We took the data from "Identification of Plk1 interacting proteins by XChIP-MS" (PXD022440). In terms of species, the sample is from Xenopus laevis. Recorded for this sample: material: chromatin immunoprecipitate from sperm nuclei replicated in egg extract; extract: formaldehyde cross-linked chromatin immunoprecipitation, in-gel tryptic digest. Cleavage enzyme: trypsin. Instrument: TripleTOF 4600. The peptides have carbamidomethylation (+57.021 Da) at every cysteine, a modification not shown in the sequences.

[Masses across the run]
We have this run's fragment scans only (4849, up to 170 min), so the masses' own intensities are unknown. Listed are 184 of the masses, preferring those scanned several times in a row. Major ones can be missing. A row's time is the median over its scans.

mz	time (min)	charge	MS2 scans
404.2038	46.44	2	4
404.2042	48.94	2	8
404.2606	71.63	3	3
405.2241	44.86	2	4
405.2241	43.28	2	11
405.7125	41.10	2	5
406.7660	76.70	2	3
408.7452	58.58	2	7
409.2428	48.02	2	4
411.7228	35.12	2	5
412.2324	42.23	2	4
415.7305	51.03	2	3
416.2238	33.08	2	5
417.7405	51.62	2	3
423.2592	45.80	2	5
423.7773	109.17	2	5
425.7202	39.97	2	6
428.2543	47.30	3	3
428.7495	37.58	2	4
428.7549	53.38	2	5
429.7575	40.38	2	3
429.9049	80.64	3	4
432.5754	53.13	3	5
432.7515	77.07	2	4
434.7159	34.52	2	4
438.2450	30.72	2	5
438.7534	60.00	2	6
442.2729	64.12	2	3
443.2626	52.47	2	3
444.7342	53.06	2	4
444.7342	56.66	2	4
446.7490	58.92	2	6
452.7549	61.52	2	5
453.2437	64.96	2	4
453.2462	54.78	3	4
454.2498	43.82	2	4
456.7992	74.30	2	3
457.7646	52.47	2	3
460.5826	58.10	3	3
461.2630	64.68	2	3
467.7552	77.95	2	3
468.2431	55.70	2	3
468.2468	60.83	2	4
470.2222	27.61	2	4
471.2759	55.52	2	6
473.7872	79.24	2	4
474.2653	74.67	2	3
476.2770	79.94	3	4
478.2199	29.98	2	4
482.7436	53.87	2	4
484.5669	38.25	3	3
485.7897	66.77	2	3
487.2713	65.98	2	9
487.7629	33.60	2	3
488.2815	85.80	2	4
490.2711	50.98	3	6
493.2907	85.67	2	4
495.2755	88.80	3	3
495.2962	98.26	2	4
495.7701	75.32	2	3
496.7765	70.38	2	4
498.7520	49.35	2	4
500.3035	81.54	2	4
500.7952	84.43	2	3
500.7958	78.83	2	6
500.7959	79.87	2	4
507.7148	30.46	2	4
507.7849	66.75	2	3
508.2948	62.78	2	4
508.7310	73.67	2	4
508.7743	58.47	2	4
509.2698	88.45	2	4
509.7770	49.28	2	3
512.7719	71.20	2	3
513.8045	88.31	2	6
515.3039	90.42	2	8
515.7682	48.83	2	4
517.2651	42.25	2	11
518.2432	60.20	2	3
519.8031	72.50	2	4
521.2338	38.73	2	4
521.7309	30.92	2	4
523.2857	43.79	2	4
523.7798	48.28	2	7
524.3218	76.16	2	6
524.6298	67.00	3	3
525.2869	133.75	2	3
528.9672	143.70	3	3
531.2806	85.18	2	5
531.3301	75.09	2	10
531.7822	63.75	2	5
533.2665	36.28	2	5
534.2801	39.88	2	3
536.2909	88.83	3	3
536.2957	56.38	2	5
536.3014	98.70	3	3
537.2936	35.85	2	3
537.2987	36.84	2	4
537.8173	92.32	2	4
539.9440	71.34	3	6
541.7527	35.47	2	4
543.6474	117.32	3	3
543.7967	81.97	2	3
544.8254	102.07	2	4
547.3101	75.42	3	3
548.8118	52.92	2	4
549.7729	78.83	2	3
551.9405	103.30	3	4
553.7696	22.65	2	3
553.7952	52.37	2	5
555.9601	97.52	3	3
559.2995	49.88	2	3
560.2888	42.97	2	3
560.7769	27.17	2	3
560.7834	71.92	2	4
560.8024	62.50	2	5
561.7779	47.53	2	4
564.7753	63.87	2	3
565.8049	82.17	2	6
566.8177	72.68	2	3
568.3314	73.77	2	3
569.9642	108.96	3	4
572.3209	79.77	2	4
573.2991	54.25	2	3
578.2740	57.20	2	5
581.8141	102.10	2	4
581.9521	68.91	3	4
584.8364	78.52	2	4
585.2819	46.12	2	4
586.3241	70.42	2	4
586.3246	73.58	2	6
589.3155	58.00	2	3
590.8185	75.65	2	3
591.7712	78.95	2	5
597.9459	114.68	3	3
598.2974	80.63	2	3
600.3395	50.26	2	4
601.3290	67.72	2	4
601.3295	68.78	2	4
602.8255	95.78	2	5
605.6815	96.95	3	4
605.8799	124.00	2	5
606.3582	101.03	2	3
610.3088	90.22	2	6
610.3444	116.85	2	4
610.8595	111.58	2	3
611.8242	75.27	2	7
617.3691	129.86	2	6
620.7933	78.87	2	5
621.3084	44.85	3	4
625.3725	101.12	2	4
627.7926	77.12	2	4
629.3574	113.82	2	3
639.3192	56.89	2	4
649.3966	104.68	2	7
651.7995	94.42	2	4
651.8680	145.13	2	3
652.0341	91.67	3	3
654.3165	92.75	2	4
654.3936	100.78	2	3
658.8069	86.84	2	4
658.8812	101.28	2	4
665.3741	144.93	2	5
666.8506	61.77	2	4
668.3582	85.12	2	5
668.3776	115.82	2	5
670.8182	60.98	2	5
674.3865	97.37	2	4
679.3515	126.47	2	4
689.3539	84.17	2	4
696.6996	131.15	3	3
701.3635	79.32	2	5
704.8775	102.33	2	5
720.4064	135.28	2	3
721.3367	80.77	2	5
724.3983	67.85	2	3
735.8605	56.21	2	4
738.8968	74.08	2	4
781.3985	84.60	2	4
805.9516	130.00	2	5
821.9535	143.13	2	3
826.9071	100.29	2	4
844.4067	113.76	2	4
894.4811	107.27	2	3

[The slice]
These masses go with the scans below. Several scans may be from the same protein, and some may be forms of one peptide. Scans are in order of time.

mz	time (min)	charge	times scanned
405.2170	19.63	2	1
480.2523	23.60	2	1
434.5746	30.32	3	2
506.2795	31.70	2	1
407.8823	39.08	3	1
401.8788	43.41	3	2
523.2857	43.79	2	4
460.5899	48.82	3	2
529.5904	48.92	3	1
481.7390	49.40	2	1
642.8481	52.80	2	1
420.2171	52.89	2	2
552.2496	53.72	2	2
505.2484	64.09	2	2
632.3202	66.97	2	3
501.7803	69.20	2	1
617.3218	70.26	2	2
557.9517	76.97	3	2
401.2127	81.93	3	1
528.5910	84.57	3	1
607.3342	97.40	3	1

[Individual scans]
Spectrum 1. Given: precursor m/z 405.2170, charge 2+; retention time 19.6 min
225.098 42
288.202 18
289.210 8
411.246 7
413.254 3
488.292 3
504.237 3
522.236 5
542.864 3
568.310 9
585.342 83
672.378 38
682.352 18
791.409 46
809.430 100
Assignments: 288.202 is y2; 488.292 is y4; 585.342 is y5; 672.378 is y6; 225.098 is b2; 522.236 is b5; 568.310 is y5-17; 809.430 is precursor
Matches: {"HSPAELR": "99%"}
From: Carnitine O-palmitoyltransferase 2, mitochondrial (cpt2, Q7ZXE1)

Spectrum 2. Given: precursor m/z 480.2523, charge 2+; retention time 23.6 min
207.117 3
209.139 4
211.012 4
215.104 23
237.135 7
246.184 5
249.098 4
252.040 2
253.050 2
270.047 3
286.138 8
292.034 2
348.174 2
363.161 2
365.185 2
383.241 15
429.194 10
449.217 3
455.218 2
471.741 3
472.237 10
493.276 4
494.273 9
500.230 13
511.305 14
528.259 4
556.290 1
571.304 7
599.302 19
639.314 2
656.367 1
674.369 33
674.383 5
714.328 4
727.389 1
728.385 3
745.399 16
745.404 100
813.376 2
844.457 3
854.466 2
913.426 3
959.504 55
Assignments: 246.184 is y2; 383.241 is y3; 511.305 is y4; 674.369 is y5; 745.399 is y6; 844.457 is y7; 215.104 is b2; 286.138 is b3; 714.328 is b6; 813.376 is b7; 494.273 is y4-17; 728.385 is y6-17; 471.741 is precursor-17(2+); 959.504 is precursor; 500.230 is AYQH internal; 528.259 is YQHV internal
Matches: {"DVAYQHVK": "99%"}
From: Single-stranded DNA-binding protein 1-A, mitochondrial (ssbp1-a, P09380) (or a close relative)

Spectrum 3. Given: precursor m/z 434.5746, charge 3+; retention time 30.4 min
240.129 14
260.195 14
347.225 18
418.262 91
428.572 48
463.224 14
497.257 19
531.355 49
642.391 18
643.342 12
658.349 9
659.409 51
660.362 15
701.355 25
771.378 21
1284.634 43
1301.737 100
Assignments: 260.195 is y2; 347.225 is y3; 418.262 is y4; 531.355 is y5; 659.409 is y6; 771.378 is b6; 642.391 is y6-17; 428.572 is precursor-18(3+)
Matches: {"QKEQEQIASLK": "99%"}
From: ATPase inhibitor, mitochondrial (atp5if1.L, Q6DJL4)

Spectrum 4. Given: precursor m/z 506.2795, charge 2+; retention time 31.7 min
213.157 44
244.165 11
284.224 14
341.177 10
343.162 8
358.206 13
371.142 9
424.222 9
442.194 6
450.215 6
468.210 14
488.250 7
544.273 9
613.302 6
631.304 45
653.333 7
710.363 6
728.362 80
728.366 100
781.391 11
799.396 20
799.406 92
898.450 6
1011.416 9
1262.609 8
Assignments: 244.165 is y2; 358.206 is y3; 544.273 is y5; 631.304 is y6; 728.362 is y7; 799.396 is y8; 898.450 is y9; 213.157 is b2; 341.177 is y3-17; 613.302 is y6-18; 781.391 is y8-18
Matches: {"LVAPSGENPK": "99%"}
From: Iron-sulfur cluster assembly factor IBA57, mitochondrial (iba57.S, A0A1L8FQC7)

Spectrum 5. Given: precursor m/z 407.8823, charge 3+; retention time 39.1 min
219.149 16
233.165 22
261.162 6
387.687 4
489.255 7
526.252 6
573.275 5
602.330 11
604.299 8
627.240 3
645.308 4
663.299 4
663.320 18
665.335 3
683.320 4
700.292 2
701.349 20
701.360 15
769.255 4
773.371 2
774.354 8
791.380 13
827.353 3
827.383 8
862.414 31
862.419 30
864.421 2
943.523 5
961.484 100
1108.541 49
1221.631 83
Assignments: 526.252 is y4; 663.320 is y5; 791.380 is y6; 862.414 is y7; 961.484 is y8; 1108.541 is y9; 261.162 is b2; 645.308 is y5-18; 773.371 is y6-18; 774.354 is y6-17; 233.165 is a2; 1221.631 is precursor
Matches: {"LFVAQHESYK": "99%"}
From: Electron transfer flavoprotein subunit alpha (etfa.S, Q4QR22)

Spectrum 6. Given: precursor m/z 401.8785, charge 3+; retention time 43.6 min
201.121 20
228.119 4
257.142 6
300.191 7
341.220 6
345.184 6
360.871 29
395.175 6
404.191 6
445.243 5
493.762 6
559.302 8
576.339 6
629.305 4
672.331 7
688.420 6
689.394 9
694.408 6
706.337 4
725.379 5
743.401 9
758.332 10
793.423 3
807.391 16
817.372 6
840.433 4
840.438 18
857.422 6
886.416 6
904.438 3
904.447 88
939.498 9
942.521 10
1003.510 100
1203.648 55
Assignments: 559.302 is y4; 706.337 is y5; 807.391 is y6; 404.191 is y6(2+); 904.438 is y7; 1003.510 is y8; 201.121 is b2; 300.191 is b3; 840.438 is y7-64; 886.416 is y7-18; 758.332 is PTM(ox)HFQ internal
Matches: {"SIVPTM(ox)HFQK": "99%"}
From: Carnitine O-palmitoyltransferase 2, mitochondrial (cpt2, Q7ZXE1)

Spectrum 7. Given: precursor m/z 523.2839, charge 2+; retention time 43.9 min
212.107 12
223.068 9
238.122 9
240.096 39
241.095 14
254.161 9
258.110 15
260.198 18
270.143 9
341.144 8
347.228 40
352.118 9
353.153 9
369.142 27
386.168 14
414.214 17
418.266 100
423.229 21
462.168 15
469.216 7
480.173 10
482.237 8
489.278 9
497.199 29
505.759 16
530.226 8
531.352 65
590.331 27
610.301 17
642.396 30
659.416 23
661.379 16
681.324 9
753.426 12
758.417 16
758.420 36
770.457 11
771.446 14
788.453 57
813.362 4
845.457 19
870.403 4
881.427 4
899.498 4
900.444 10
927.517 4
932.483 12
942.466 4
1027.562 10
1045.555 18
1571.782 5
Relative to scan 3, this peptide measures about 256.15 Da lighter. Shared peaks include that scan's y2, y3, y4, y5 and y6.
Assignments: 260.198 is y2; 347.228 is y3; 418.266 is y4; 531.352 is y5; 659.416 is y6; 788.453 is y7; 258.110 is b2; 899.498 is y8-17; 240.096 is b2-18; 369.142 is b3-18; 497.199 is b4-18; 681.324 is b6-18; 881.427 is b8-18; 1045.555 is precursor; 386.168 is QEQ internal
Matches: {"EQEQIASLK": "99%"}
From: ATPase inhibitor, mitochondrial (atp5if1.L, Q6DJL4)

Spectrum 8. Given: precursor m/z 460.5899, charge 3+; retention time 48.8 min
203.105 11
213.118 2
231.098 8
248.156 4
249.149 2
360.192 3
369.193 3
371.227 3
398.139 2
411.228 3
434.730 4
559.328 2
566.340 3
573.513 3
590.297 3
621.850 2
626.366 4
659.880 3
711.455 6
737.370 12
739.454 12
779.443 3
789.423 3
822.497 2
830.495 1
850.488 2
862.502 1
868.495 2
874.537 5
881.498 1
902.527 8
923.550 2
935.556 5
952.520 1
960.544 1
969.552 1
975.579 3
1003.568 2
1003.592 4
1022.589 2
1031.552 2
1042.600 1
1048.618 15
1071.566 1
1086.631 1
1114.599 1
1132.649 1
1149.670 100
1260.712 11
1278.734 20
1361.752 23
Assignments: 248.156 is y2; 411.228 is y3; 779.443 is y7; 1048.618 is y9; 1149.670 is y10; 1278.734 is y11; 231.098 is b2; 969.552 is b9; 1132.649 is y10-17; 566.340 is y10-18(2+); 1260.712 is y11-18; 952.520 is b9-17; 1114.599 is b10-18; 203.105 is a2
Matches: {"TETIRPASIYTK": "90%"}
From: Carnitine O-palmitoyltransferase 2, mitochondrial (cpt2, Q7ZXE1)

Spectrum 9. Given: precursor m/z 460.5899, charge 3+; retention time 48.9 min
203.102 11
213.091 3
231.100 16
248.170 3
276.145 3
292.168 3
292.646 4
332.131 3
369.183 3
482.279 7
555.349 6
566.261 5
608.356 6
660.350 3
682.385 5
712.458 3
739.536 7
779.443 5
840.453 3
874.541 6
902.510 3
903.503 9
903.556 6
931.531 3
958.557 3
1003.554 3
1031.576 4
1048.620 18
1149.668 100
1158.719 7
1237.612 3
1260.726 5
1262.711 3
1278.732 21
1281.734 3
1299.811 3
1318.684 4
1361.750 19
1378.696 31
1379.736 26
Same precursor as scan 8 and at about the same time. The peaks in common include that scan's b2, y7, y9, y10 and y11.
Assignments: 682.385 is y6; 779.443 is y7; 1048.620 is y9; 1149.668 is y10; 1278.732 is y11; 231.100 is b2; 1031.576 is y9-17; 1260.726 is y11-18; 213.091 is b2-18; 292.168 is b5-18(2+); 203.102 is a2
Matches: {"TETIRPASIYTK": "90%"}
From: Carnitine O-palmitoyltransferase 2, mitochondrial (cpt2, Q7ZXE1)

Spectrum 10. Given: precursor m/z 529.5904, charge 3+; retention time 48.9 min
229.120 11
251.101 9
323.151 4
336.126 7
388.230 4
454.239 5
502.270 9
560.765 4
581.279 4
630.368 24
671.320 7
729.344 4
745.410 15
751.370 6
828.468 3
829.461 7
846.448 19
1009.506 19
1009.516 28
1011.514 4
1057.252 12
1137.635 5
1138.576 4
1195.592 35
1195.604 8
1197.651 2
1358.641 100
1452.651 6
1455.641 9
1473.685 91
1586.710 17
Assignments: 388.230 is y3; 502.270 is y4; 630.368 is y5; 745.410 is y6; 846.448 is y7; 1009.506 is y8; 1138.576 is y9; 1195.592 is y10; 1358.641 is y11; 1473.685 is y12; 229.120 is b2; 560.765 is y9-18(2+); 671.320 is y11-17(2+); 1455.641 is y12-18
Matches: {"IDYGEYTDKNNVR": "99%"}
From: Single-stranded DNA-binding protein 1-A, mitochondrial (ssbp1-a, P09380) (or a close relative)

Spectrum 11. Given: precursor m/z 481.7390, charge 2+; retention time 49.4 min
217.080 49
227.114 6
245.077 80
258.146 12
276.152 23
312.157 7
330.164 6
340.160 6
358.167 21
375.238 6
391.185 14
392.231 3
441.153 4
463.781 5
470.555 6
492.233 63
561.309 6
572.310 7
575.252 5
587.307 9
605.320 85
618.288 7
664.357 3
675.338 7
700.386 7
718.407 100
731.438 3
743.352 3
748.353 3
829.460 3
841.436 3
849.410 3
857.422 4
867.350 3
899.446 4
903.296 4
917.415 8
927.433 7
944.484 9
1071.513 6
Assignments: 276.152 is y2; 391.185 is y3; 492.233 is y4; 605.320 is y5; 718.407 is y6; 245.077 is b2; 358.167 is b3; 258.146 is y2-18; 587.307 is y5-18; 700.386 is y6-18; 217.080 is a2; 330.164 is a3
Matches: {"DELLTDEK": "99%"}
From: Carnitine O-palmitoyltransferase 2, mitochondrial (cpt2, Q7ZXE1)

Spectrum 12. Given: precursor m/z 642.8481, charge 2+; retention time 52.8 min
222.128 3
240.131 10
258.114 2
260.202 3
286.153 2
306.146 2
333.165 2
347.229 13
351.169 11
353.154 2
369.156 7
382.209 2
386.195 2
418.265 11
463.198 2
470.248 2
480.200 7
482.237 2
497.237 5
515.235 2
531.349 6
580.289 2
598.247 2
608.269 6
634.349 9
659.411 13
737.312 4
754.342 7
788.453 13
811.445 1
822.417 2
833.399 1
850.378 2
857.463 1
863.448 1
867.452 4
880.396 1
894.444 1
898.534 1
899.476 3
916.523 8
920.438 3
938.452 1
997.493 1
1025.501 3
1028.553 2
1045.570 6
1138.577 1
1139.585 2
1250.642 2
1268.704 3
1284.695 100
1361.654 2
Compared with scan 3, this peptide measures about 17.02 Da lighter. The peaks in common include scan 3's y3, y4, y5 and y6. Shifted by that mass: that scan's b6 to 754.342.
Assignments: 347.229 is y3; 418.265 is y4; 531.349 is y5; 659.411 is y6; 788.453 is y7; 916.523 is y8; 1045.570 is y9; 240.131 is b2; 497.237 is b4; 754.342 is b6; 938.452 is b8; 1025.501 is b9; 1138.577 is b10; 899.476 is y8-17; 222.128 is b2-18; 351.169 is b3-18; 480.200 is b4-17; 608.269 is b5-18; 737.312 is b6-17; 369.156 is b6-17(2+); 850.378 is b7-17; 920.438 is b8-18; 997.493 is a9
Matches: {"(pyro)-QKEQEQIASLK": "99%"}
From: ATPase inhibitor, mitochondrial (atp5if1.L, Q6DJL4)

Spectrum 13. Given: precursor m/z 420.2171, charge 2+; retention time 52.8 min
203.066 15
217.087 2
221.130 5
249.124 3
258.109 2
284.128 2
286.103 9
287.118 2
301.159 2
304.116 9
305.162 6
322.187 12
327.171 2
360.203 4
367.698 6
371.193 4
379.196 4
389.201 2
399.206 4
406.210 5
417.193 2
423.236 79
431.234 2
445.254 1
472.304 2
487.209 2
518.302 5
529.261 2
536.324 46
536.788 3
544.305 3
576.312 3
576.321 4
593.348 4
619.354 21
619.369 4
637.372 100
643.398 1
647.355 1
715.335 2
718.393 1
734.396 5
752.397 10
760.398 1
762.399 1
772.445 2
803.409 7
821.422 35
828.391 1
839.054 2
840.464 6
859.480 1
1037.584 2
Assignments: 322.187 is y2; 423.236 is y3; 536.324 is y4; 637.372 is y5; 752.397 is y6; 203.066 is b2; 304.116 is b3; 417.193 is b4; 305.162 is y2-17; 406.210 is y3-17; 518.302 is y4-18; 619.354 is y5-18; 734.396 is y6-18; 367.698 is y6-18(2+); 286.103 is b3-18; 389.201 is a4; 221.130 is TF-28 internal; 249.124 is TF internal
Matches: {"SDTLTFR": "99%"}
From: Carnitine O-palmitoyltransferase 2, mitochondrial (cpt2, Q7ZXE1)

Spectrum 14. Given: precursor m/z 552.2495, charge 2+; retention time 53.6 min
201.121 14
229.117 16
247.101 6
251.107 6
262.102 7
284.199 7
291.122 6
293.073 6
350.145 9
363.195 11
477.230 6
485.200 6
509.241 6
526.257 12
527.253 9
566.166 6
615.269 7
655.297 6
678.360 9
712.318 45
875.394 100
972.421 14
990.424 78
Compared with scan 10, this peptide measures about 483.26 Da lighter. The peaks in common include scan 10's b2. Moved by the same mass: scan 10's y9 to 655.297 (y5 here), y10 to 712.318 (y6 here), y11 to 875.394 (y7 here), y12 to 990.424 (y8 here).
Assignments: 363.195 is y3; 526.257 is y4; 655.297 is y5; 712.318 is y6; 875.394 is y7; 990.424 is y8; 229.117 is b2; 972.421 is y8-18; 201.121 is a2
Matches: {"IDYGEYTDK": "99%"}
From: Single-stranded DNA-binding protein 1-A, mitochondrial (ssbp1-a, P09380) (or a close relative)

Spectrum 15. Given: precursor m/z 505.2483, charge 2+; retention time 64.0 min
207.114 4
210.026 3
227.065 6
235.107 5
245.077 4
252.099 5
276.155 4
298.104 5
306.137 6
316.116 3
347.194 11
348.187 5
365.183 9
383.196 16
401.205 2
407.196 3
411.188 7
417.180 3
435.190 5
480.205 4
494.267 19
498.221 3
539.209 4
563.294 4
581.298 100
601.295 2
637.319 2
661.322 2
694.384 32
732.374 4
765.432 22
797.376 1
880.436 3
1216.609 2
Assignments: 276.155 is y2; 347.194 is y3; 494.267 is y4; 581.298 is y5; 694.384 is y6; 765.432 is y7; 880.436 is y8; 245.077 is b2; 316.116 is b3; 563.294 is y5-18; 227.065 is b2-18; 298.104 is b3-18; 411.188 is b4-18; 498.221 is b5-18; 207.114 is SF-28 internal; 235.107 is SF internal; 435.190 is SFAE internal
Matches: {"EDAISFAEK": "99%"}
From: NADH dehydrogenase [ubiquinone] iron-sulfur protein 4, mitochondrial (XELAEV_18008300mg, A0A974E497)

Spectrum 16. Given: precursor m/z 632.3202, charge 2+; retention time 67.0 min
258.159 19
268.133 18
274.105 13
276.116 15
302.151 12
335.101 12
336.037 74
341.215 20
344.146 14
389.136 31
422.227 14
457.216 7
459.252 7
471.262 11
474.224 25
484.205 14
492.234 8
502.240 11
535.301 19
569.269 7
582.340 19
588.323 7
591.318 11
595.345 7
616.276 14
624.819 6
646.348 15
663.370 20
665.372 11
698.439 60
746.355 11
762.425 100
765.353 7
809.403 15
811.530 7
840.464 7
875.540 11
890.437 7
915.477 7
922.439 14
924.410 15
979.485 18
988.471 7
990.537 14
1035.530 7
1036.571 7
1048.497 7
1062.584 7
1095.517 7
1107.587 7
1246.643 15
Assignments: 535.301 is y4; 762.425 is y6; 990.537 is y8; 274.105 is b3; 389.136 is b4; 484.205 is b5-18; 344.146 is DDI internal
Matches: {"SADDIVQLM(ox)QK": "90%"}
From: Large ribosomal subunit protein mL43 (XELAEV_18034646mg, A0A974CEV2)

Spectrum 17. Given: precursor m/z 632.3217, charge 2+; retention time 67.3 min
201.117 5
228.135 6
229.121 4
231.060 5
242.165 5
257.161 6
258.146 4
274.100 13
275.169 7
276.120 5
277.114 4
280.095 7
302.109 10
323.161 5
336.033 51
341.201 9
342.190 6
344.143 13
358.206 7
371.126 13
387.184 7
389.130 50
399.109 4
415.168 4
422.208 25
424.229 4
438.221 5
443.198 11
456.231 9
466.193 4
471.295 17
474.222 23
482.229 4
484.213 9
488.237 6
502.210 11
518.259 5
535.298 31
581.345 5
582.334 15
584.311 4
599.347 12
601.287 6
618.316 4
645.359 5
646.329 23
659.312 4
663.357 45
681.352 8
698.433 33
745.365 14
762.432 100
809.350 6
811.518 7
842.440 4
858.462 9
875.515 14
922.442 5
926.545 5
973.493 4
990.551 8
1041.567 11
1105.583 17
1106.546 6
The same precursor as scan 16 and at about the same time. Shared peaks include that scan's b3, b4, y4, y6 and y8.
Assignments: 275.169 is y2; 422.208 is y3; 535.298 is y4; 663.357 is y5; 762.432 is y6; 875.515 is y7; 990.551 is y8; 1105.583 is y9; 274.100 is b3; 389.130 is b4; 502.210 is b5; 601.287 is b6; 842.440 is b8; 257.161 is y2-18; 258.146 is y2-17; 471.295 is y4-64; 518.259 is y4-17; 646.329 is y5-17; 858.462 is y7-17; 973.493 is y8-17; 1041.567 is y9-64; 371.126 is b4-18; 484.213 is b5-18; 474.222 is a5; 228.135 is VQ internal; 229.121 is DI internal
Matches: {"SADDIVQLM(ox)QK": "99%"}
From: Large ribosomal subunit protein mL43 (XELAEV_18034646mg, A0A974CEV2)

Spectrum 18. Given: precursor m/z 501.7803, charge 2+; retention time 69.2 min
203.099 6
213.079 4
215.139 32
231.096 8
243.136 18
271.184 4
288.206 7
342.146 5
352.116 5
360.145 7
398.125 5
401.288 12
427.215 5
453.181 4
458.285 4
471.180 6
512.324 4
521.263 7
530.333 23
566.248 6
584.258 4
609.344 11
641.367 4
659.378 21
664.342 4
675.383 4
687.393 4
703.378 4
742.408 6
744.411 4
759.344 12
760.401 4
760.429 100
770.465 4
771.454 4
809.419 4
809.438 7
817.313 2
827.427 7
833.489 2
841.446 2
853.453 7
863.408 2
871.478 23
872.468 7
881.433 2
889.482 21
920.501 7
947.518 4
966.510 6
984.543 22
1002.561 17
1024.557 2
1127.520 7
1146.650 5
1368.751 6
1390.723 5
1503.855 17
Assignments: 288.206 is y2; 401.288 is y3; 530.333 is y4; 659.378 is y5; 760.429 is y6; 243.136 is b2; 512.324 is y4-18; 641.367 is y5-18; 742.408 is y6-18; 584.258 is b5-18; 215.139 is a2; 1002.561 is precursor; 360.145 is ETE internal
Matches: {"LETEEILR": "99%"}
From: Polyribonucleotide nucleotidyltransferase 1, mitochondrial (XELAEV_18028835mg, A0A974CQI2)

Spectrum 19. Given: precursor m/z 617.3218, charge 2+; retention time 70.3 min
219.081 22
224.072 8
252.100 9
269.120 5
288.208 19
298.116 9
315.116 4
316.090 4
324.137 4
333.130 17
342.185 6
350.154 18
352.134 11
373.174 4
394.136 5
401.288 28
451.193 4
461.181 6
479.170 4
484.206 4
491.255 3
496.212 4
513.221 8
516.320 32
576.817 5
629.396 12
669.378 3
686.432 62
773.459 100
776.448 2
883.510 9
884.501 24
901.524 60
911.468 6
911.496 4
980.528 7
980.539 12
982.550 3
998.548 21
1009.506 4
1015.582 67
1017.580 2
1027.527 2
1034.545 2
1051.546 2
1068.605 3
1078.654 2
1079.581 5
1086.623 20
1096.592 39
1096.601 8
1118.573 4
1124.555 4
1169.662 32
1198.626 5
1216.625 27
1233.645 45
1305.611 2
Assignments: 288.208 is y2; 401.288 is y3; 516.320 is y4; 629.396 is y5; 686.432 is y6; 773.459 is y7; 901.524 is y8; 1015.582 is y9; 219.081 is b2; 333.130 is b3; 461.181 is b4; 883.510 is y8-18; 884.501 is y8-17; 998.548 is y9-17; 1068.605 is y10-18; 315.116 is b3-18; 316.090 is b3-17; 1233.645 is precursor; 373.174 is SGLD internal
Matches: {"M(ox)ANQSGLDIIR": "99%"}
From: Large ribosomal subunit protein mL43 (XELAEV_18034646mg, A0A974CEV2)

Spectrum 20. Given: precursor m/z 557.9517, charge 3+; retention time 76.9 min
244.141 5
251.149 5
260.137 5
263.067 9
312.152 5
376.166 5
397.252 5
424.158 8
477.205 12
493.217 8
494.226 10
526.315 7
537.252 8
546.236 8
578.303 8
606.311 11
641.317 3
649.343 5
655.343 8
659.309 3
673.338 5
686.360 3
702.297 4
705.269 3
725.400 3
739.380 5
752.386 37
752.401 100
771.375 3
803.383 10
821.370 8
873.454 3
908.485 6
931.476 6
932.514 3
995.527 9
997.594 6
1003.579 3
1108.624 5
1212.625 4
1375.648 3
Assignments: 397.252 is y3; 655.343 is y5; 752.386 is y6; 908.485 is y8; 995.527 is y9; 263.067 is b2; 477.205 is b4; 821.370 is b8; 659.309 is b6-18
Matches: {"M(ox)DITSISGVPEEHIK": "85%", "M(ox)DISTISGVPEEHIK": "10%"}
The fragments do not clearly separate these candidates.
From: NADH dehydrogenase [ubiquinone] iron-sulfur protein 4, mitochondrial (XELAEV_18008300mg, A0A974E497)

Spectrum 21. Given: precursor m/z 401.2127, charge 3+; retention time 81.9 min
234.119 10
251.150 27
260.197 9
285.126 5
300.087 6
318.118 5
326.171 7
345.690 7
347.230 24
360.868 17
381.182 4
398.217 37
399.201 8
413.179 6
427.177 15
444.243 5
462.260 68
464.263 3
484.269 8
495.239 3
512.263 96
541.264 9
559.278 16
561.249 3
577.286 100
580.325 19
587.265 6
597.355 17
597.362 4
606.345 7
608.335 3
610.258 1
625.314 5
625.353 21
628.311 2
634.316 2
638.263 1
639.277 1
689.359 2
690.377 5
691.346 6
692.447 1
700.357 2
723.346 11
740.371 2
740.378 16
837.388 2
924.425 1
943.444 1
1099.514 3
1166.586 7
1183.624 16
Assignments: 260.197 is y2; 347.230 is y3; 462.260 is y4; 577.286 is y5; 690.377 is y6; 345.690 is y6(2+); 251.150 is b2; 398.217 is b3; 512.263 is b4; 625.353 is b5; 740.371 is b6; 444.243 is y4-18; 559.278 is y5-18; 495.239 is b4-17; 723.346 is b6-17; 837.388 is b7-18; 924.425 is b8-18; 484.269 is a4; 597.355 is a5
Matches: {"LHFNLDDSLK": "99%"}
From: Carnitine O-palmitoyltransferase 2, mitochondrial (cpt2, Q7ZXE1)

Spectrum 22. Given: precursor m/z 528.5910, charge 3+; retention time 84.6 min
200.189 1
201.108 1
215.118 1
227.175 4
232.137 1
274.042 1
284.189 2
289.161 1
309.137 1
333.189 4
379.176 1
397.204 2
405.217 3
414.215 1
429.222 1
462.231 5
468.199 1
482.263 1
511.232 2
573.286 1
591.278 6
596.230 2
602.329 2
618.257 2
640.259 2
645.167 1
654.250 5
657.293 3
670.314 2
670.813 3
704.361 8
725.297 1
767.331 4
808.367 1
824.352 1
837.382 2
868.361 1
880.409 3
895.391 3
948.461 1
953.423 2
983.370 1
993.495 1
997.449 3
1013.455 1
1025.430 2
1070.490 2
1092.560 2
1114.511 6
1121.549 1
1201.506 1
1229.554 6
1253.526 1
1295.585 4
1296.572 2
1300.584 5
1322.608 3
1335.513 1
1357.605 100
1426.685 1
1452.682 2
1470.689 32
Assignments: 333.189 is y2; 462.231 is y3; 1357.605 is y10; 1470.689 is y11; 227.175 is b2; 1452.682 is y11-18
Matches: {"LIDM(ox)RDAYQEWK": "35%"}
From: Kinesin-like protein KIF13A isoform X1 (kif13a.S, A0A8J0U4N6), if the peptide is right

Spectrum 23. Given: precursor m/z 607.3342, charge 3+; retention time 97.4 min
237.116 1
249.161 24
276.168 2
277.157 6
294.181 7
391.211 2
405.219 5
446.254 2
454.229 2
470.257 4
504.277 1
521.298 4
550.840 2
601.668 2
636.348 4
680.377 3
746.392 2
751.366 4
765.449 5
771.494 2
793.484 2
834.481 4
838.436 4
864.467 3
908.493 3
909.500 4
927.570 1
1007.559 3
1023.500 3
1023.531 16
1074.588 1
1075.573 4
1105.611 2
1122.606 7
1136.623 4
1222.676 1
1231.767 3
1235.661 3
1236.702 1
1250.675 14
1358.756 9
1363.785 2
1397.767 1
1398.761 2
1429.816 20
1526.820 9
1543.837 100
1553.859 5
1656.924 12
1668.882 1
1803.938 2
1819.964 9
Assignments: 294.181 is y2; 521.298 is y4; 636.348 is y5; 751.366 is y6; 864.467 is y7; 1074.588 is y9; 1358.756 is y11; 1429.816 is y12; 1543.837 is y13; 1656.924 is y14; 277.157 is b2; 746.392 is b6; 1398.761 is b12; 1526.820 is b13; 405.219 is y3-17; 504.277 is y4-17; 470.257 is b8-17(2+); 249.161 is a2; 601.668 is precursor-17(3+)
Matches: {"YLNAQRPLLDDVQFK": "99%"}
From: Carnitine O-palmitoyltransferase 2, mitochondrial (cpt2, Q7ZXE1)

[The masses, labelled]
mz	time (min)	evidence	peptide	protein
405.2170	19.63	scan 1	HSPAELR	cpt2
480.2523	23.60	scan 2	DVAYQHVK	ssbp1-a (or a close relative)
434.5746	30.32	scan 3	QKEQEQIASLK	atp5if1.L
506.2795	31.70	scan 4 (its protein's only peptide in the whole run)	LVAPSGENPK	iba57.S (rests on one peptide)
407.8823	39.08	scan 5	LFVAQHESYK	etfa.S
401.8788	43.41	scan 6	SIVPTM(ox)HFQK	cpt2
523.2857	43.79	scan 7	EQEQIASLK	atp5if1.L
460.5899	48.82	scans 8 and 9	TETIRPASIYTK	cpt2
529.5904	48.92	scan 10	IDYGEYTDKNNVR	ssbp1-a (or a close relative)
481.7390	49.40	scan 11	DELLTDEK	cpt2
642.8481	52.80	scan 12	(pyro)-QKEQEQIASLK	atp5if1.L
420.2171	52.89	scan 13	SDTLTFR	cpt2
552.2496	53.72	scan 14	IDYGEYTDK	ssbp1-a (or a close relative)
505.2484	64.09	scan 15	EDAISFAEK	NADH dehydrogenase [ubiquinone] iron-sulfur protein 4, mitochondrial (A0A974E497)
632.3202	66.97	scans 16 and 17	SADDIVQLM(ox)QK	Large ribosomal subunit protein mL43 (A0A974CEV2)
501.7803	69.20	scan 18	LETEEILR	Polyribonucleotide nucleotidyltransferase 1, mitochondrial (A0A974CQI2)
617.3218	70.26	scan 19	M(ox)ANQSGLDIIR	Large ribosomal subunit protein mL43 (A0A974CEV2)
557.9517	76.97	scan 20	M(ox)DITSISGVPEEHIK	NADH dehydrogenase [ubiquinone] iron-sulfur protein 4, mitochondrial (A0A974E497)
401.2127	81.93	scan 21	LHFNLDDSLK	cpt2
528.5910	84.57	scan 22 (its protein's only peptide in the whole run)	LIDM(ox)RDAYQEWK (only a guess)	kif13a.S, if the peptide is right (rests on one peptide)
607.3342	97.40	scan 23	YLNAQRPLLDDVQFK	cpt2

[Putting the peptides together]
- Scans 1, 6, 8, 9, 11, 13, 21 and 23: 7 peptides of Carnitine O-palmitoyltransferase 2, mitochondrial (cpt2, Q7ZXE1). These scans cover residues 40-49, 66-80, 185-191, 234-241, 417-426, 501-512 and 525-531 of its 659 residues.
- Scans 2, 10 and 14: 3 peptides of Single-stranded DNA-binding protein 1-A, mitochondrial (ssbp1-a, P09380). These scans cover residues 95-102 and 113-125 of its 146 residues. Each could also come from a close relative.
- Scans 3, 7 and 12: 2 peptides of ATPase inhibitor, mitochondrial (atp5if1.L, Q6DJL4). These scans cover residues 65-75 of its 110 residues.
- Scans 15 and 20: 2 peptides of NADH dehydrogenase [ubiquinone] iron-sulfur protein 4, mitochondrial (XELAEV_18008300mg, A0A974E497). These scans cover residues 53-67 and 126-134 of its 169 residues.
- Scans 16, 17 and 19: 2 peptides of Large ribosomal subunit protein mL43 (XELAEV_18034646mg, A0A974CEV2). These scans cover residues 149-170 of its 212 residues.